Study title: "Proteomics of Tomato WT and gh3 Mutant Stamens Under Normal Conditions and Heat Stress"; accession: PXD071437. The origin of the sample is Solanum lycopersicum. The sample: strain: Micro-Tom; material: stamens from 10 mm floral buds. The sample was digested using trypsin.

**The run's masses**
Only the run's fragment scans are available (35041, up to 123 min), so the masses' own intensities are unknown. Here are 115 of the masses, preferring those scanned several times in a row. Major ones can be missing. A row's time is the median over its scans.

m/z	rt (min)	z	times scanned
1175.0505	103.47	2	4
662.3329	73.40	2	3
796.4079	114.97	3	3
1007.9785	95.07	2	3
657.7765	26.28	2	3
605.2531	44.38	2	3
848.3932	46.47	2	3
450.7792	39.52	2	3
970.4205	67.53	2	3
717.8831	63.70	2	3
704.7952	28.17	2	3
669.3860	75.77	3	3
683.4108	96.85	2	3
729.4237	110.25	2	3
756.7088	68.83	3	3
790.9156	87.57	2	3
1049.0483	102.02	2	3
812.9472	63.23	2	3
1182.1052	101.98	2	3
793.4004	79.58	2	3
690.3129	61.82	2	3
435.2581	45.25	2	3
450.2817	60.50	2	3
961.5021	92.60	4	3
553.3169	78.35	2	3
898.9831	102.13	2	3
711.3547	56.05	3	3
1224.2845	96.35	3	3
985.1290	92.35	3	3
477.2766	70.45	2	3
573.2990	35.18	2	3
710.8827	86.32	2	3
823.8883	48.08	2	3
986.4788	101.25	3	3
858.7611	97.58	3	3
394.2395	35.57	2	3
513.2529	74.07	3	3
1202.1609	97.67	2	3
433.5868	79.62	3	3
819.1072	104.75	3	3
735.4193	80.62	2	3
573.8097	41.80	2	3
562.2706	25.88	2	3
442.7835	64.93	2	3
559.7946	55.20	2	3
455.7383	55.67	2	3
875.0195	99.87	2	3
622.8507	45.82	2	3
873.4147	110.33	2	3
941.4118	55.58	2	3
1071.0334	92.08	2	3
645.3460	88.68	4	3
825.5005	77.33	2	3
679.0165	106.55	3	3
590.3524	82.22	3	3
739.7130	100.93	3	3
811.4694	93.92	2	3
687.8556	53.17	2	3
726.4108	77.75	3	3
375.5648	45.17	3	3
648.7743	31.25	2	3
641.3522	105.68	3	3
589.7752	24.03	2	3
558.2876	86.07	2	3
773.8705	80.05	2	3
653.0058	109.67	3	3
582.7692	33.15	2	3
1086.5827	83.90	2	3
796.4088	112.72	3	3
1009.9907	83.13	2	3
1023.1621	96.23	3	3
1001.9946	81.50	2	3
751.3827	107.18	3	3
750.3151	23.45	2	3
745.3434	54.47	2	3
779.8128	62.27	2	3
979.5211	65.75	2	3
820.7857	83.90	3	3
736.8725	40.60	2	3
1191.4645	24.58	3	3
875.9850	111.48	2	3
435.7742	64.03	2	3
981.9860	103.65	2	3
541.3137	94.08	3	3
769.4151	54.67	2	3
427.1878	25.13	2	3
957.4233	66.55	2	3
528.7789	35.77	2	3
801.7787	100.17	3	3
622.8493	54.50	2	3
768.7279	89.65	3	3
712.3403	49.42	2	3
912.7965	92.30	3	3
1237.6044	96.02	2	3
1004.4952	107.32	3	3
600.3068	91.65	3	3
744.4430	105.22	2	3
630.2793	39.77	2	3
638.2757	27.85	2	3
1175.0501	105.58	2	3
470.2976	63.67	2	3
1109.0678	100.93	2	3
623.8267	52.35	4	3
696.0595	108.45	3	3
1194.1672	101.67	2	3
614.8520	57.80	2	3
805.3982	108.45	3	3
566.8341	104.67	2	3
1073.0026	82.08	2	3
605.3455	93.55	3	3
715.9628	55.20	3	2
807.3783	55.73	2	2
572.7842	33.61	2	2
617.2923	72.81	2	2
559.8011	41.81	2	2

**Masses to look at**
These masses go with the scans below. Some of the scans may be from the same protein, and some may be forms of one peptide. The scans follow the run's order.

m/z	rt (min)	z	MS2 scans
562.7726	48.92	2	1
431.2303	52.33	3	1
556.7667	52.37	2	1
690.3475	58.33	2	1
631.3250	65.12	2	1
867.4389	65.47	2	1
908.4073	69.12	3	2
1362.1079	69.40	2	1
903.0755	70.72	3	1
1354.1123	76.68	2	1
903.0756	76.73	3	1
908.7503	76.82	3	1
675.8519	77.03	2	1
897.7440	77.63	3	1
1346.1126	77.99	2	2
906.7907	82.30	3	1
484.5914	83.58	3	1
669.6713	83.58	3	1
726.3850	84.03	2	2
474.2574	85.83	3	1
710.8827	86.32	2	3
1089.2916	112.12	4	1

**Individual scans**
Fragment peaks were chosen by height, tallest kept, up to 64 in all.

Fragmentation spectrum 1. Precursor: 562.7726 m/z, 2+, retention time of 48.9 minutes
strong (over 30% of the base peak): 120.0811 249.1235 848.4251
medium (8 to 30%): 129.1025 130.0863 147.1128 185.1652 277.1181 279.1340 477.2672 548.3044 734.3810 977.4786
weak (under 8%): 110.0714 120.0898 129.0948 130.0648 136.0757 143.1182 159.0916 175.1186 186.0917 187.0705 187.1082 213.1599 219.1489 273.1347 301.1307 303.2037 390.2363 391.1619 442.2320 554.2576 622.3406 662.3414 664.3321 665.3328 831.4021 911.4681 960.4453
First choice: FENWASSGVK
Chance of being right: 0.99
Assigned peaks: {"imm F": 120.08, "y1-18": 129.10, "y1-17": 130.09, "y1": 147.11, "imm W": 159.09, "a2": 249.12, "internal NW-28": 273.13, "b2": 277.12, "internal NW": 301.13, "y3": 303.20, "y4": 390.24, "b3": 391.16, "y5": 477.27, "y6": 548.30, "p-17(2+)": 554.26, "y7": 734.38, "y8-17": 831.40, "y8": 848.43, "y9-17": 960.45, "y9": 977.48}

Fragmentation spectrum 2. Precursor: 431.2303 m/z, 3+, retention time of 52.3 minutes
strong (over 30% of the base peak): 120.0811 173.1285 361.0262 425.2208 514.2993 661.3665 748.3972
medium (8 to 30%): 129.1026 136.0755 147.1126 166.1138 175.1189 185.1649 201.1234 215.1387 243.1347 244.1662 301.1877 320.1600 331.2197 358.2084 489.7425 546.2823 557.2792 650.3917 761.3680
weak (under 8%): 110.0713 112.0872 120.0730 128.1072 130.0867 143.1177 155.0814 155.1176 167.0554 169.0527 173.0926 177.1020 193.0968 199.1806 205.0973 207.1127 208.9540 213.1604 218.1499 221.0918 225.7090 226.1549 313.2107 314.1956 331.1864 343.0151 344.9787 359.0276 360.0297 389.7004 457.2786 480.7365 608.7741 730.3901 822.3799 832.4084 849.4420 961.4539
First choice: SLIEAGFGADRR
Chance of being right: 0.99
Assigned peaks: {"imm R-17": 112.09, "imm F": 120.08, "y2(2+)": 166.11, "a2": 173.13, "y1": 175.12, "internal GF-28": 177.10, "b2": 201.12, "internal GF": 205.10, "internal IE-28": 215.14, "internal IE": 243.13, "y2-18": 313.21, "y2-17": 314.20, "y2": 331.22, "y7(2+)": 389.70, "y8(2+)": 425.22, "y9-18(2+)": 480.74, "y9(2+)": 489.74, "y10(2+)": 546.28, "y5-17": 557.28, "y7-17": 761.37, "y8-17": 832.41, "y8": 849.44, "b10": 961.45}
Likely co-fragmented peptide: LSFGVGGPK, 2+, precursor 431.24. Ions: y1 147.11, y2 244.17, y3 301.19, y4 358.21, y5 457.28, y6 514.30, y7 661.37, y8 748.40

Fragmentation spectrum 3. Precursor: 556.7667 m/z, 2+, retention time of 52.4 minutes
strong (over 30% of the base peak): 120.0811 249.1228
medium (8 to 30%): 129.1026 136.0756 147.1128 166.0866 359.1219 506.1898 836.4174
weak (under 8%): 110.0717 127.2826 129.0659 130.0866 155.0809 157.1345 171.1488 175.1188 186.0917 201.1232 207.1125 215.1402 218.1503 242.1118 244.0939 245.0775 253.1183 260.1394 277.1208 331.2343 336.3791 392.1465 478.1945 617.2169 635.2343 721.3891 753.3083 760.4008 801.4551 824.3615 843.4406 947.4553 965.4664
First choice: FEDENFIAK
Chance of being right: 0.99
Assigned peaks: {"imm F": 120.08, "y1-18": 129.10, "y1-17": 130.09, "y1": 147.11, "y2-17": 201.12, "y2": 218.15, "internal EN": 244.09, "internal ED": 245.08, "a2": 249.12, "b2": 277.12, "y3": 331.23, "internal DEN": 359.12, "b3": 392.15, "internal DENF": 506.19, "b5-18": 617.22, "b5": 635.23, "y6": 721.39, "y7": 836.42, "y8-18": 947.46, "y8": 965.47}

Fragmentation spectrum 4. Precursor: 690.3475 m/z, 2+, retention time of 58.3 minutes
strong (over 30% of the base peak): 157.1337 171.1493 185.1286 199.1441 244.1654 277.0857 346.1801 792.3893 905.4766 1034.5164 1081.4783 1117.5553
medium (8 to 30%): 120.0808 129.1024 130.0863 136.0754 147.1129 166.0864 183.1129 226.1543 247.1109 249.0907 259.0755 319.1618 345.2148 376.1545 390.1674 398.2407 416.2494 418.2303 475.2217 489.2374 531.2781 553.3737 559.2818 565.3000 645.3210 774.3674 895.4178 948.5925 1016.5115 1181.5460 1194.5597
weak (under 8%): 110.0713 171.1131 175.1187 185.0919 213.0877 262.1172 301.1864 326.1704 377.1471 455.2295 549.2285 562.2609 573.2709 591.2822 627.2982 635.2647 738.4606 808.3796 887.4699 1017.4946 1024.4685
First choice: VVM[Oxidation]ELFNDATPK
Chance of being right: 0.99
Assigned peaks: {"imm F": 120.08, "y1-18": 129.10, "y1-17": 130.09, "y1": 147.11, "a2": 171.15, "b2": 199.14, "y2-18": 226.15, "y2": 244.17, "internal VM[Oxidation]": 247.11, "internal M[Oxidation]E-28": 249.09, "internal M[Oxidation]E-18": 259.08, "internal FN": 262.12, "internal M[Oxidation]E": 277.09, "y3": 345.21, "b3": 346.18, "internal VM[Oxidation]E": 376.15, "internal FND": 377.15, "internal M[Oxidation]EL": 390.17, "y4-18": 398.24, "y4": 416.25, "b4": 475.22, "internal VM[Oxidation]EL": 489.24, "y5": 531.28, "y10-64(2+)": 559.28, "y10(2+)": 591.28, "y6": 645.32, "y7": 792.39, "y8-18": 887.47, "y8": 905.48, "y9-18": 1016.51, "y9-17": 1017.49, "y9": 1034.52, "y10-64": 1117.56, "y10": 1181.55}

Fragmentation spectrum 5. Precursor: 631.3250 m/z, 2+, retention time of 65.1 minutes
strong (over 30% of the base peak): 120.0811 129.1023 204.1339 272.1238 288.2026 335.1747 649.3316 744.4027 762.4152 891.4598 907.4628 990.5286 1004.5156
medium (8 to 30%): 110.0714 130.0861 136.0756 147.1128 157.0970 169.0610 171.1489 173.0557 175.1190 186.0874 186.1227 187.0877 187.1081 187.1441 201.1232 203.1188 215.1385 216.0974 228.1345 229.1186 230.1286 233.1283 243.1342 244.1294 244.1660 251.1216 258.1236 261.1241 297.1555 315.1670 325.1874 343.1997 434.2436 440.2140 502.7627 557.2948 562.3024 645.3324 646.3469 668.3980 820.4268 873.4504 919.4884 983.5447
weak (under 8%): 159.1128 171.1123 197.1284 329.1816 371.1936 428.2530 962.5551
First choice: GDVVELSQVMGK
Chance of being right: 0.99
Assigned peaks: {"y1-18": 129.10, "y1-17": 130.09, "y1": 147.11, "b2": 173.06, "y2-18": 186.12, "y2-17": 187.11, "internal LS": 201.12, "y2": 204.13, "internal EL-28": 215.14, "internal SQ": 216.10, "internal QV": 228.13, "internal VE": 229.12, "internal EL": 243.13, "a3": 244.13, "b3": 272.12, "internal SQV-18": 297.16, "internal SQV": 315.17, "internal LSQ": 329.18, "y3": 335.17, "a4": 343.20, "b4": 371.19, "internal LSQV": 428.25, "y4": 434.24, "y5": 562.30, "y6": 649.33, "y7-18": 744.40, "y7": 762.42, "y8-18": 873.45, "y8": 891.46, "y9": 990.53}

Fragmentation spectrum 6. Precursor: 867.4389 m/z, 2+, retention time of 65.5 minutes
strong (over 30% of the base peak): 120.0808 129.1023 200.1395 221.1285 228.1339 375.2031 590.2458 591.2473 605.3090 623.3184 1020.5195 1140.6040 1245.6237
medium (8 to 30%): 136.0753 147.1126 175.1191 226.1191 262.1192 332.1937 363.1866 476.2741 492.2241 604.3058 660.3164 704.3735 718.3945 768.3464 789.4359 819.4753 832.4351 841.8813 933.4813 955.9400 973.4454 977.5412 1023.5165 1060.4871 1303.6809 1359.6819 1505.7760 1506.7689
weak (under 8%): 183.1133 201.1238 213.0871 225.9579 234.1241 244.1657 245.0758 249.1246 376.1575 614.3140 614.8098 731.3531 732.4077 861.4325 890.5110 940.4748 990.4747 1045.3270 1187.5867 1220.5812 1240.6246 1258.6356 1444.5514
First choice: NIFNPQSTGAVLC[Carbamidomethyl]GQK
Chance of being right: 0.99
Assigned peaks: {"imm F": 120.08, "y1-18": 129.10, "y1": 147.11, "a2": 200.14, "internal PQ": 226.12, "b2": 228.13, "internal FN-28": 234.12, "internal FN": 262.12, "y3": 332.19, "b3": 375.20, "y4": 492.22, "y5": 605.31, "y12-18(2+)": 614.31, "y12-17(2+)": 614.81, "y12(2+)": 623.32, "y6": 704.37, "y8": 832.44, "y9": 933.48, "y10": 1020.52, "y12": 1245.62, "y13": 1359.68}

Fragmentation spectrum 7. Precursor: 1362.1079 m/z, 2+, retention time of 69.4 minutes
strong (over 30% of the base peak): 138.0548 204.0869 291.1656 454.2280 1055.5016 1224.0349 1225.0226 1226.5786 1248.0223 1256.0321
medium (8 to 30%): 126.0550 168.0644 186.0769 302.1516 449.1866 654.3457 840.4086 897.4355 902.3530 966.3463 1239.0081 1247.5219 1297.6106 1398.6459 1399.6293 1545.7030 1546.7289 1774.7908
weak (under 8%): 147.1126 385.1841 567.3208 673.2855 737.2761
First choice: VIPGFM[Oxidation]C[Carbamidomethyl]QGGDFTAGNGTGGESIYGSK
Chance of being right: 0.99
Assigned peaks: {"y1": 147.11, "y3": 291.17, "internal PGF": 302.15, "internal PGFM[Oxidation]": 449.19, "y4": 454.23, "y5": 567.32, "y6": 654.35, "internal PGFM[Oxidation]C[Carbamidomethyl]Q": 737.28, "y8": 840.41, "y9": 897.44, "y11": 1055.50, "y25-64(2+)": 1224.03, "y13": 1226.58, "y25-17(2+)": 1247.52, "y25-17(2+)+i": 1248.02, "y25(2+)": 1256.03, "y14": 1297.61, "y15": 1398.65, "y16": 1545.70, "y19": 1774.79}

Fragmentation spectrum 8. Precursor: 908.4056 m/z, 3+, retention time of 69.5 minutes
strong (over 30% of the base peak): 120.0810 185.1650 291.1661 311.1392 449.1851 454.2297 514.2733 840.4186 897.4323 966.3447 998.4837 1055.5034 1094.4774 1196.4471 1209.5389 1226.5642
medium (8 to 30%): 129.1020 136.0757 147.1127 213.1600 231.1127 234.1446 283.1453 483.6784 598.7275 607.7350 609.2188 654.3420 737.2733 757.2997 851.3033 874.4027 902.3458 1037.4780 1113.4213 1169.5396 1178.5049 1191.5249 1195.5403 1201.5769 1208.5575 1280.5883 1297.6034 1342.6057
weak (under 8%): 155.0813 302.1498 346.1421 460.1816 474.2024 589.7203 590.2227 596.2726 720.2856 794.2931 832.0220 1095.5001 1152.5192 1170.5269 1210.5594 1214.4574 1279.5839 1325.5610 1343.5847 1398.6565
Same neutral mass as scan 7, in a different charge state and at about the same time. Shared peaks include scan 7's y4, y6, y8, y9, y11, y13, y14 and y15.
First choice: VIPGFM[Oxidation]C[Carbamidomethyl]QGGDFTAGNGTGGESIYGSK
Chance of being right: 0.99
Assigned peaks: {"imm F": 120.08, "y1-18": 129.10, "imm Y": 136.08, "y1": 147.11, "internal PG": 155.08, "a2": 185.17, "b2": 213.16, "y2": 234.14, "y3": 291.17, "internal PGF": 302.15, "internal PGFM[Oxidation]": 449.19, "y4": 454.23, "internal PGFM[Oxidation]C[Carbamidomethyl]": 609.22, "y6": 654.34, "internal PGFM[Oxidation]C[Carbamidomethyl]Q": 737.27, "y8": 840.42, "y9": 897.43, "y10": 998.48, "y11-18": 1037.48, "y11": 1055.50, "y12-17": 1152.52, "y12": 1169.54, "b11": 1178.50, "y13-18": 1208.56, "y13-17": 1209.54, "y13": 1226.56, "y14-18": 1279.58, "y14-17": 1280.59, "y14": 1297.60, "b12": 1325.56, "y15": 1398.66}

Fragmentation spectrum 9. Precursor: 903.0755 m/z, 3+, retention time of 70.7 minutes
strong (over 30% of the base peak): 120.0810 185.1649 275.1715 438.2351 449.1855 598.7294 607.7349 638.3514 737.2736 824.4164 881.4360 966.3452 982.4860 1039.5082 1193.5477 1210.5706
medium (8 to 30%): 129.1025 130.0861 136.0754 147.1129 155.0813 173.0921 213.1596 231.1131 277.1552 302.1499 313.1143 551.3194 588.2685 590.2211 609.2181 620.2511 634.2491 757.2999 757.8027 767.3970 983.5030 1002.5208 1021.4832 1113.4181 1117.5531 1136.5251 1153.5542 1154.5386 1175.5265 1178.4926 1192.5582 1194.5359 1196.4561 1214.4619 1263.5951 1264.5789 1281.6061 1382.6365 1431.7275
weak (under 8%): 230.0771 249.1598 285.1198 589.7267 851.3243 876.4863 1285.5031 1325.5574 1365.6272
First choice: VIPGFM[Oxidation]C[Carbamidomethyl]QGGDFTAGNGTGGESIYGAK
Chance of being right: 0.99
Assigned peaks: {"imm F": 120.08, "y1-18": 129.10, "y1-17": 130.09, "imm Y": 136.08, "y1": 147.11, "internal PG": 155.08, "internal TA": 173.09, "a2": 185.16, "b2": 213.16, "internal GGD": 230.08, "internal IY-28": 249.16, "y3": 275.17, "internal IY": 277.16, "internal PGF": 302.15, "y4": 438.24, "internal PGFM[Oxidation]": 449.19, "y5": 551.32, "internal PGFM[Oxidation]C[Carbamidomethyl]": 609.22, "y6": 638.35, "internal PGFM[Oxidation]C[Carbamidomethyl]Q": 737.27, "y7": 767.40, "y8": 824.42, "y9": 881.44, "y10": 982.49, "y11": 1039.51, "y12-17": 1136.53, "y12": 1153.55, "b11": 1178.49, "y13-18": 1192.56, "y13-17": 1193.55, "y13": 1210.57, "y14-18": 1263.60, "y14-17": 1264.58, "y14": 1281.61, "b12": 1325.56, "y15-17": 1365.63}

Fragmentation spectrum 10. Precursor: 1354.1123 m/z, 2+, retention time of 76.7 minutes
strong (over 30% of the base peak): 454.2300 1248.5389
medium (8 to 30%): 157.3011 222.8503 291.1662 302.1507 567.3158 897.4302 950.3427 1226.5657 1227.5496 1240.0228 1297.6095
Compared with scan 8, this peptide measures about 15.98 Da lighter. The peaks in common include scan 8's y3, y4, y9, y13 and y14.
First choice: VIPGFMC[Carbamidomethyl]QGGDFTAGNGTGGESIYGSK
Chance of being right: 0.60
Assigned peaks: {"y3": 291.17, "internal PGF": 302.15, "y4": 454.23, "y5": 567.32, "y9": 897.43, "y13": 1226.57, "y14": 1297.61}

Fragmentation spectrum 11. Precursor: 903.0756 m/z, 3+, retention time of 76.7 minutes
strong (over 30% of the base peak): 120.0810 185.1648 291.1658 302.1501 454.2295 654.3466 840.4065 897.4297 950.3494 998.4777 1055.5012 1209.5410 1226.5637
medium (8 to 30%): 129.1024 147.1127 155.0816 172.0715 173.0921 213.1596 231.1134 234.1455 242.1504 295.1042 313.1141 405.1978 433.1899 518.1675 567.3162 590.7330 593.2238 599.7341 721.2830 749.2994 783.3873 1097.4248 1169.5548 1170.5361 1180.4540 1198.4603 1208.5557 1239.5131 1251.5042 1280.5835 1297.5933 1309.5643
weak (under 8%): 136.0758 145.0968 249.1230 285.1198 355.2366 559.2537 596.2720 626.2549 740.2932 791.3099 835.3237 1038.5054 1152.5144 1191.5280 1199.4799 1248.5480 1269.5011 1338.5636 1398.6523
Against scan 8, this peptide measures about 15.99 Da lighter. The peaks in common include scan 8's y6, y8, y9, y10, y11, y13, y14 and y15. Moved by the same mass: scan 8's b12 to 1309.56.
First choice: VIPGFMC[Carbamidomethyl]QGGDFTAGNGTGGESIYGSK
Chance of being right: 0.99
Assigned peaks: {"imm F": 120.08, "y1-18": 129.10, "imm Y": 136.08, "internal TA-28": 145.10, "y1": 147.11, "internal PG": 155.08, "internal GN": 172.07, "internal TA": 173.09, "a2": 185.16, "b2": 213.16, "internal FT-18": 231.11, "y2": 234.15, "internal FT": 249.12, "y3": 291.17, "internal PGF": 302.15, "internal PGFM": 433.19, "y4": 454.23, "y5": 567.32, "internal PGFMC[Carbamidomethyl]": 593.22, "y6": 654.35, "internal PGFMC[Carbamidomethyl]Q": 721.28, "y7": 783.39, "y8": 840.41, "y9": 897.43, "y10": 998.48, "y11": 1055.50, "y12-17": 1152.51, "y13-18": 1208.56, "y13-17": 1209.54, "y13": 1226.56, "y25-17(2+)": 1239.51, "y14-17": 1280.58, "y14": 1297.59, "b12": 1309.56, "y15": 1398.65}

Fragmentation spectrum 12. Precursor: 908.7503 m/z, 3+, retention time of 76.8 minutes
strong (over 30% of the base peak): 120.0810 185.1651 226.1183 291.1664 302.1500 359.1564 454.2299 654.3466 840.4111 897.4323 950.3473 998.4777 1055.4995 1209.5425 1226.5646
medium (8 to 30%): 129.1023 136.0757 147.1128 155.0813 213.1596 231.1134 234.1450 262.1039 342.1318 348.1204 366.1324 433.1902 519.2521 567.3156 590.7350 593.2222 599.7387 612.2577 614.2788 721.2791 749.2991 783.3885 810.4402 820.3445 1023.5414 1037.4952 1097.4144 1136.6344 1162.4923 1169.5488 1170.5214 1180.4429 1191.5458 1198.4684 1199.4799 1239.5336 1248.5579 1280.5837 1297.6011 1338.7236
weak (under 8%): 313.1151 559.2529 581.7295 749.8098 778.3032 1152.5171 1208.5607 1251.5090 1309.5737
First choice: VIPGFM[Oxidation]C[Carbamidomethyl]QGGDFTAGNGTGGESIYGSK with an M+1 precursor
Chance of being right: 0.85
Assigned peaks: {"imm F": 120.08, "y1-18": 129.10, "imm Y": 136.08, "y1": 147.11, "internal PG": 155.08, "a2": 185.17, "b2": 213.16, "y2": 234.15, "y3": 291.17, "internal PGF": 302.15, "y4": 454.23, "y11-18(2+)": 519.25, "y5": 567.32, "y6": 654.35, "y7": 783.39, "y8": 840.41, "y9": 897.43, "y10": 998.48, "y11-18": 1037.50, "y11": 1055.50, "y12-17": 1152.52, "y12": 1169.55, "y13-18": 1208.56, "y13-17": 1209.54, "y13": 1226.56, "y14-17": 1280.58, "y14": 1297.60}

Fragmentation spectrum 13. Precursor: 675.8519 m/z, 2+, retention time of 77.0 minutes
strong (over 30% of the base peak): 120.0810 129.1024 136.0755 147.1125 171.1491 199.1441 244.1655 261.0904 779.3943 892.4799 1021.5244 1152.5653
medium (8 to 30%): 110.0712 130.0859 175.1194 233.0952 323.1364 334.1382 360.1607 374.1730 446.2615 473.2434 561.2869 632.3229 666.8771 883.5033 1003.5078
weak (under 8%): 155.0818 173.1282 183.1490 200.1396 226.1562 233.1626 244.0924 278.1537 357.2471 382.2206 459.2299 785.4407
First choice: VVMELFADTTPK
Chance of being right: 0.99
Assigned peaks: {"imm F": 120.08, "y1-18": 129.10, "y1-17": 130.09, "y1": 147.11, "a2": 171.15, "b2": 199.14, "y2-18": 226.16, "internal ME-28": 233.10, "y2": 244.17, "internal ME": 261.09, "internal FAD": 334.14, "internal VME": 360.16, "internal MEL": 374.17, "y4": 446.26, "b4": 459.23, "internal VMEL": 473.24, "y5": 561.29, "y6": 632.32, "y7": 779.39, "y8": 892.48, "y9-18": 1003.51, "y9": 1021.52, "y10": 1152.57}

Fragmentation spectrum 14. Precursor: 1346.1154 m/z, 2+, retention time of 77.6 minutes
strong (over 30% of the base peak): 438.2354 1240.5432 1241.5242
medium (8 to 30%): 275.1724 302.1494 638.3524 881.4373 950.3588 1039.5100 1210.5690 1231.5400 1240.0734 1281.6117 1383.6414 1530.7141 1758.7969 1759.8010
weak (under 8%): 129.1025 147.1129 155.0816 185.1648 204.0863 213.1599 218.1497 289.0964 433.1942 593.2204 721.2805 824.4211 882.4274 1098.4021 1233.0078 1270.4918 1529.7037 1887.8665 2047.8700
Compared with scan 9, this peptide measures about 15.99 Da lighter. Shared peaks include scan 9's y3, y4, y6, y8, y9, y11, y13 and y14.
First choice: VIPGFMC[Carbamidomethyl]QGGDFTAGNGTGGESIYGAK
Chance of being right: 0.99
Assigned peaks: {"y1-18": 129.10, "y1": 147.11, "a2": 185.16, "b2": 213.16, "y2": 218.15, "y3": 275.17, "internal PGF": 302.15, "internal PGFM": 433.19, "y4": 438.24, "internal PGFMC[Carbamidomethyl]": 593.22, "y6": 638.35, "internal PGFMC[Carbamidomethyl]Q": 721.28, "y8": 824.42, "y9": 881.44, "y11": 1039.51, "y13": 1210.57, "y25-17(2+)": 1231.54, "y14": 1281.61, "y19": 1758.80, "y19+i": 1759.80}

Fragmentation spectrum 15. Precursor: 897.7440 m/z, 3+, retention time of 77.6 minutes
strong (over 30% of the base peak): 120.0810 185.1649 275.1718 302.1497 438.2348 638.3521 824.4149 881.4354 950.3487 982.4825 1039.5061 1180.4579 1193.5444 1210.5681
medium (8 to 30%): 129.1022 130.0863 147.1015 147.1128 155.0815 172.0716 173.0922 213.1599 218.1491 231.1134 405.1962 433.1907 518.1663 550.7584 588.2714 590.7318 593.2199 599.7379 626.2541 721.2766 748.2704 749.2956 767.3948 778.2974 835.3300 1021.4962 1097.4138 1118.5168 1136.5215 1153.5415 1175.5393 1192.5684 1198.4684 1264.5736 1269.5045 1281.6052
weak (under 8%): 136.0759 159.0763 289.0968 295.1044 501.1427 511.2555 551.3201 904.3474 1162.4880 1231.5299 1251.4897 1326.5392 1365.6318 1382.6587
Same neutral mass as scan 14, at another charge and at about the same time. The peaks in common include that scan's y3, y4, y6, y8, y9, y11, y13 and y14.
First choice: VIPGFMC[Carbamidomethyl]QGGDFTAGNGTGGESIYGAK
Chance of being right: 0.99
Assigned peaks: {"imm F": 120.08, "y1-18": 129.10, "y1-17": 130.09, "imm Y": 136.08, "y1": 147.11, "internal PG": 155.08, "internal GT": 159.08, "internal GN": 172.07, "internal TA": 173.09, "a2": 185.16, "b2": 213.16, "y2": 218.15, "y3": 275.17, "internal C[Carbamidomethyl]Q": 289.10, "internal PGF": 302.15, "internal PGFM": 433.19, "y4": 438.23, "y11-18(2+)": 511.26, "y5": 551.32, "internal PGFMC[Carbamidomethyl]": 593.22, "y6": 638.35, "internal PGFMC[Carbamidomethyl]Q": 721.28, "y7": 767.39, "y8": 824.41, "y9": 881.44, "y10": 982.48, "y11-18": 1021.50, "y11": 1039.51, "y12-17": 1136.52, "y12": 1153.54, "y13-18": 1192.57, "y13-17": 1193.54, "y13": 1210.57, "y25-17(2+)": 1231.53, "y14-17": 1264.57, "y14": 1281.61, "y15-17": 1365.63, "y15": 1382.66}

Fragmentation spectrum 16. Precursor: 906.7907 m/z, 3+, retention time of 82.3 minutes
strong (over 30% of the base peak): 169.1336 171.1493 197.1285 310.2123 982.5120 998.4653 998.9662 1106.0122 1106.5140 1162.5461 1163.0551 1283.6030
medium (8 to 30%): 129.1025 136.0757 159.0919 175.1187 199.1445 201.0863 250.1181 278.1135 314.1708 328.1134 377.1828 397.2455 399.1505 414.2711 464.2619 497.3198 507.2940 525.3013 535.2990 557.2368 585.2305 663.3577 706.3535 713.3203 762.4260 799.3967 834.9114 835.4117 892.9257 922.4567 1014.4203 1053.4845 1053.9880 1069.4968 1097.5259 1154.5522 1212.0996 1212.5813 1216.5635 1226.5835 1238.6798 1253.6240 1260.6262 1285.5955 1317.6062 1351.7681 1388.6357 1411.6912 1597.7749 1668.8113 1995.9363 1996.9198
First choice: VVPVLSQPDDAWKGEDGYVQAAFAR
Chance of being right: 0.99
Assigned peaks: {"imm Y": 136.08, "imm W": 159.09, "internal VP-28": 169.13, "a2": 171.15, "y1": 175.12, "internal VP": 197.13, "b2": 199.14, "internal PVL": 310.21, "internal PDD": 328.11, "internal PVLS": 397.25, "internal PDDA": 399.15, "y4": 464.26, "internal PVLSQ": 525.30, "y5": 535.30, "internal PDDAW": 585.23, "y6": 663.36, "y13(2+)": 706.35, "y7": 762.43, "y14(2+)": 799.40, "y15(2+)": 834.91, "y15(2+)+i": 835.41, "y9": 982.51, "y18(2+)": 998.47, "y18(2+)+i": 998.97, "y19-18(2+)": 1053.48, "y19-17(2+)": 1053.99, "y20(2+)": 1106.01, "y20(2+)+i": 1106.51, "y21(2+)": 1162.55, "y21(2+)+i": 1163.06, "y22(2+)": 1212.10, "y11": 1226.58, "y23(2+)": 1260.63, "y12": 1283.60, "y13": 1411.69, "y14": 1597.77, "y15": 1668.81, "y18": 1995.94}

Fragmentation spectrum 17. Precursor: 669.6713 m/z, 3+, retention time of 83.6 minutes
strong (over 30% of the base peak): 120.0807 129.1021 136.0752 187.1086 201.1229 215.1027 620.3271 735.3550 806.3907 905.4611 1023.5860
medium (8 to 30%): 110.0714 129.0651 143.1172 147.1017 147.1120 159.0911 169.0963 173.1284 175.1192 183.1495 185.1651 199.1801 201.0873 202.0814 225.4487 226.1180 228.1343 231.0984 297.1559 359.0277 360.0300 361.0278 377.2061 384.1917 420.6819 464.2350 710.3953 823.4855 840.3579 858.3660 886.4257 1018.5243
First choice: QMAEEVTSLLVADGVSTEK
Chance of being right: 0.90
Assigned peaks: {"y1-18": 129.10, "y1": 147.11, "y3": 377.21, "y4": 464.24, "y6": 620.33, "y7": 735.36, "y8": 806.39, "b8-18": 858.37, "y9": 905.46}

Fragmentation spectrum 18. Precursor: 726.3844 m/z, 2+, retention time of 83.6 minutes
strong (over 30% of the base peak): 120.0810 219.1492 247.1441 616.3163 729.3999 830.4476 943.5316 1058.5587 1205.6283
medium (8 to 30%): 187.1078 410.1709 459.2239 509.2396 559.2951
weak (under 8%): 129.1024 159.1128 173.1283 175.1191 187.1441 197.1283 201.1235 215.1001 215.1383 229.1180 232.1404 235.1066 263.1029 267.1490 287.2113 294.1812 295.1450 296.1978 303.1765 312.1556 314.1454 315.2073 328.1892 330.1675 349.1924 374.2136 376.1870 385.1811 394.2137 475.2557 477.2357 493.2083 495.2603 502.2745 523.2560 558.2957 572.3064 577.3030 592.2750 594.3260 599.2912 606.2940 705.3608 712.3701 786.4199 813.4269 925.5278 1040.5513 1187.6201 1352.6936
First choice: VFFDLTIGGQAAGR
Chance of being right: 0.99
Assigned peaks: {"imm F": 120.08, "y1": 175.12, "internal LT-28": 187.14, "internal LT-18": 197.13, "internal DL-28": 201.12, "internal LT": 215.14, "a2": 219.15, "internal DL": 229.12, "y2": 232.14, "internal FD-28": 235.11, "b2": 247.14, "internal FD": 263.10, "internal FF-28": 267.15, "internal FF": 295.15, "y3": 303.18, "internal DLT-18": 312.16, "internal GGQA": 314.15, "internal DLT": 330.17, "y4": 374.21, "internal FDL": 376.19, "b3": 394.21, "internal FFD": 410.17, "internal FDLT": 477.24, "y5": 502.27, "b4": 509.24, "internal FFDL": 523.26, "y6": 559.30, "y7-17": 599.29, "y7": 616.32, "b6-18": 705.36, "y8-17": 712.37, "y8": 729.40, "y9-17": 813.43, "y9": 830.45, "y10-18": 925.53, "y10": 943.53, "y11-18": 1040.55, "y11": 1058.56, "y12-18": 1187.62, "y12": 1205.63, "y13": 1352.69}

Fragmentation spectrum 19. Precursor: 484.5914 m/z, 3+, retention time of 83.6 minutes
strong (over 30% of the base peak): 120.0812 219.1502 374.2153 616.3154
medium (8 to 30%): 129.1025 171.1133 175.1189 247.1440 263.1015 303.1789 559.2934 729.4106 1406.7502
The same neutral mass as scan 18, at another charge and at about the same time. Recurring here: that scan's b2, y1, y3, y4, y6 and y7.
First choice: VFFDLTIGGQAAGR
Chance of being right: 0.99
Assigned peaks: {"imm F": 120.08, "internal IG": 171.11, "y1": 175.12, "a2": 219.15, "b2": 247.14, "internal FD": 263.10, "y3": 303.18, "y4": 374.22, "y6": 559.29, "y7": 616.32}

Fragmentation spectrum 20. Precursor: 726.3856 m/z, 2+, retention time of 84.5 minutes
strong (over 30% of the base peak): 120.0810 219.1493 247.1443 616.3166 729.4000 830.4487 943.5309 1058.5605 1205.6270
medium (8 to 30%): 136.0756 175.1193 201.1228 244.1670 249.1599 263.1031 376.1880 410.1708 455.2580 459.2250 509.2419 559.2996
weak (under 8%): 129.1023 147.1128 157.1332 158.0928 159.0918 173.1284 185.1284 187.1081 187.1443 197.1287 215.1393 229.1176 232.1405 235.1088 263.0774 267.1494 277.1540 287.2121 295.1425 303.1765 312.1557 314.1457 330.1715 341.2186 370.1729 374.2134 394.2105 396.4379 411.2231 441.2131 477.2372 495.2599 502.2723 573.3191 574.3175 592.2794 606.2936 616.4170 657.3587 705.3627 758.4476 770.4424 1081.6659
Same precursor as scan 18. Recurring here: scan 18's y5, y6, y7, y8, y9, y10, y11 and y12.
First choice: VFFDLTIGGQAAGR
Chance of being right: 0.99
Assigned peaks: {"imm F": 120.08, "y1-17": 158.09, "y1": 175.12, "internal LT-28": 187.14, "internal LT-18": 197.13, "internal DL-28": 201.12, "internal LT": 215.14, "a2": 219.15, "internal DL": 229.12, "y2": 232.14, "internal FD-28": 235.11, "b2": 247.14, "internal FD": 263.10, "internal FF-28": 267.15, "internal FF": 295.14, "y3": 303.18, "internal GGQA": 314.15, "y4": 374.21, "internal FDL": 376.19, "b3": 394.21, "internal FFD": 410.17, "internal FDLT": 477.24, "y5": 502.27, "b4": 509.24, "y6": 559.30, "y7": 616.32, "b6-18": 705.36, "y8": 729.40, "y9": 830.45, "y10": 943.53, "y11": 1058.56, "y12": 1205.63}

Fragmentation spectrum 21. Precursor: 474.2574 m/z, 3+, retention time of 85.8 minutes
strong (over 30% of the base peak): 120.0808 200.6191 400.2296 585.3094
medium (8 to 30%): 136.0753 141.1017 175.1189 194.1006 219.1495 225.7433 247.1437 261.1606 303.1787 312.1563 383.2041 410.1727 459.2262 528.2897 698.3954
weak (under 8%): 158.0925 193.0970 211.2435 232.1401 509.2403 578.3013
First choice: VFFDLTIGGAPAGR
Chance of being right: 0.99
Assigned peaks: {"imm F": 120.08, "y1-17": 158.09, "y1": 175.12, "y4(2+)": 200.62, "a2": 219.15, "y2": 232.14, "b2": 247.14, "y3": 303.18, "y4-17": 383.20, "y4": 400.23, "internal FFD": 410.17, "b4": 509.24, "y6": 528.29, "y7": 585.31, "y8": 698.40}

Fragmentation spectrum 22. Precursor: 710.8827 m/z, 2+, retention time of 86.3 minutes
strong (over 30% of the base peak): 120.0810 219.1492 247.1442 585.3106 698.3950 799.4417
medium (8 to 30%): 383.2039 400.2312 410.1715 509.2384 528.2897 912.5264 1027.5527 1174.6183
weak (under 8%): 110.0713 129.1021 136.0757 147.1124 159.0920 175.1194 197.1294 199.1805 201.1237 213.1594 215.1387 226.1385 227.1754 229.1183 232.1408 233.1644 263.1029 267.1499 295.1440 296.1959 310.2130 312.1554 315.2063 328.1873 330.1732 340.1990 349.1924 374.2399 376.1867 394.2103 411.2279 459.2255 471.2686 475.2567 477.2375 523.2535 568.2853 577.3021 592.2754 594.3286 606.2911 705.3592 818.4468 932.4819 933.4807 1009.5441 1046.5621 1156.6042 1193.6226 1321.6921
The same neutral mass as scan 21, at another charge and at about the same time. Recurring here: that scan's b2, b4, y1, y2, y4, y6, y7 and y8.
First choice: VFFDLTIGGAPAGR
Chance of being right: 0.99
Assigned peaks: {"imm F": 120.08, "y1": 175.12, "internal LT-18": 197.13, "internal DL-28": 201.12, "internal LT": 215.14, "a2": 219.15, "internal DL": 229.12, "y2": 232.14, "b2": 247.14, "internal FD": 263.10, "internal FF-28": 267.15, "internal FF": 295.14, "internal FDL": 376.19, "y4-17": 383.20, "b3": 394.21, "y4": 400.23, "internal FFD": 410.17, "y5": 471.27, "internal FDLT": 477.24, "b4": 509.24, "internal FFDL": 523.25, "y6": 528.29, "y7-17": 568.29, "y7": 585.31, "y8": 698.40, "b6-18": 705.36, "y9": 799.44, "b7-18": 818.45, "y10": 912.53, "b9-18": 932.48, "y11-18": 1009.54, "y11": 1027.55, "y12-18": 1156.60, "y12": 1174.62, "y13": 1321.69}

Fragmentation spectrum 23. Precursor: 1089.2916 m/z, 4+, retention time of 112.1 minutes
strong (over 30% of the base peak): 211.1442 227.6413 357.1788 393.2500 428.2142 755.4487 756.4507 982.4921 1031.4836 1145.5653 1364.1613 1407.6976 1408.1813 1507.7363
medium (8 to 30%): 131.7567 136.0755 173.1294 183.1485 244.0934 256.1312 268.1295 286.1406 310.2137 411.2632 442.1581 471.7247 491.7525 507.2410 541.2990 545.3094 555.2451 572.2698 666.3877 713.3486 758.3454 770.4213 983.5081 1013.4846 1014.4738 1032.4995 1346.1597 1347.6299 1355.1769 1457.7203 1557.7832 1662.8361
First choice: QDTNLWTTAPLVTVSPAAESLFHVTIDVSDYPDLANSHTK
Chance of being right: 0.90
Assigned peaks: {"imm Y": 136.08, "internal PL-28": 183.15, "internal PL": 211.14, "b2": 244.09, "internal SPA": 256.13, "internal PLV": 310.21, "internal PLVT": 411.26, "b4-17": 442.16, "y9(2+)": 491.75, "b5-17": 555.25, "b5": 572.27, "b6": 758.35, "y7": 770.42, "y9": 982.49, "b9-18": 1013.48, "b9": 1031.48, "y10": 1145.57, "y12": 1347.63, "y25-18(2+)": 1355.18, "y25(2+)": 1364.16, "y26(2+)": 1407.70, "y28(2+)": 1507.74}

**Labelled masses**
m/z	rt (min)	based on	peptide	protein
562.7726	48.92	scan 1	FENWASSGVK	FAD-binding FR-type domain-containing protein (A0A3Q7GAU9)
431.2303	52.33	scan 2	SLIEAGFGADRR	FAD-binding FR-type domain-containing protein (A0A3Q7GAU9)
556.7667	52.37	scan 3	FEDENFIAK	a variant or close relative of CYP
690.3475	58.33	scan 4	VVM[Oxidation]ELFNDATPK	a variant or close relative of CYP
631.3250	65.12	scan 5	GDVVELSQVMGK	FAD-binding FR-type domain-containing protein (A0A3Q7GAU9)
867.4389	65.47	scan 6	NIFNPQSTGAVLC[Carbamidomethyl]GQK	FAD-binding FR-type domain-containing protein (A0A3Q7GAU9)
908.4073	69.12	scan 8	VIPGFM[Oxidation]C[Carbamidomethyl]QGGDFTAGNGTGGESIYGSK	a variant or close relative of CYP
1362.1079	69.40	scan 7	VIPGFM[Oxidation]C[Carbamidomethyl]QGGDFTAGNGTGGESIYGSK	a variant or close relative of CYP
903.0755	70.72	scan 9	VIPGFM[Oxidation]C[Carbamidomethyl]QGGDFTAGNGTGGESIYGAK	CYP
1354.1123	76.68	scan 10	VIPGFMC[Carbamidomethyl]QGGDFTAGNGTGGESIYGSK (uncertain)	a variant or close relative of CYP, if the peptide is right
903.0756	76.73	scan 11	VIPGFMC[Carbamidomethyl]QGGDFTAGNGTGGESIYGSK	a variant or close relative of CYP
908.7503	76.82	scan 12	VIPGFM[Oxidation]C[Carbamidomethyl]QGGDFTAGNGTGGESIYGSK with an M+1 precursor	a variant or close relative of CYP
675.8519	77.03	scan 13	VVMELFADTTPK	CYP
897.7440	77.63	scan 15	VIPGFMC[Carbamidomethyl]QGGDFTAGNGTGGESIYGAK	CYP
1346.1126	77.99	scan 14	VIPGFMC[Carbamidomethyl]QGGDFTAGNGTGGESIYGAK	CYP
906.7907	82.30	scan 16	VVPVLSQPDDAWKGEDGYVQAAFAR	FAD-binding FR-type domain-containing protein (A0A3Q7GAU9)
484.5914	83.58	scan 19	VFFDLTIGGQAAGR	a variant or close relative of CYP
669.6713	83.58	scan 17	QMAEEVTSLLVADGVSTEK	FAD-binding FR-type domain-containing protein (A0A3Q7GAU9)
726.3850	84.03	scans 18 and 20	VFFDLTIGGQAAGR	a variant or close relative of CYP
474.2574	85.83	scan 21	VFFDLTIGGAPAGR	CYP
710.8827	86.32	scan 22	VFFDLTIGGAPAGR	CYP
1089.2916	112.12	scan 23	QDTNLWTTAPLVTVSPAAESLFHVTIDVSDYPDLANSHTK	FAD-binding FR-type domain-containing protein (A0A3Q7GAU9)

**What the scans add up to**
- Scans 1, 2, 5, 6, 16, 17 and 23: 7 peptides of FAD-binding FR-type domain-containing protein (LOC101262213, A0A3Q7GAU9). These scans cover residues 60-99, 153-164, 194-205, 226-260 and 263-297 of its 302 residues.
- Scans 3, 4, 7, 8, 9, 11, 12, 13, 14, 15, 18, 19, 20, 21 and 22: 7 peptides of Peptidyl-prolyl cis-trans isomerase (CYP, P21568) or of its close relatives. Scan 10 may belong here too.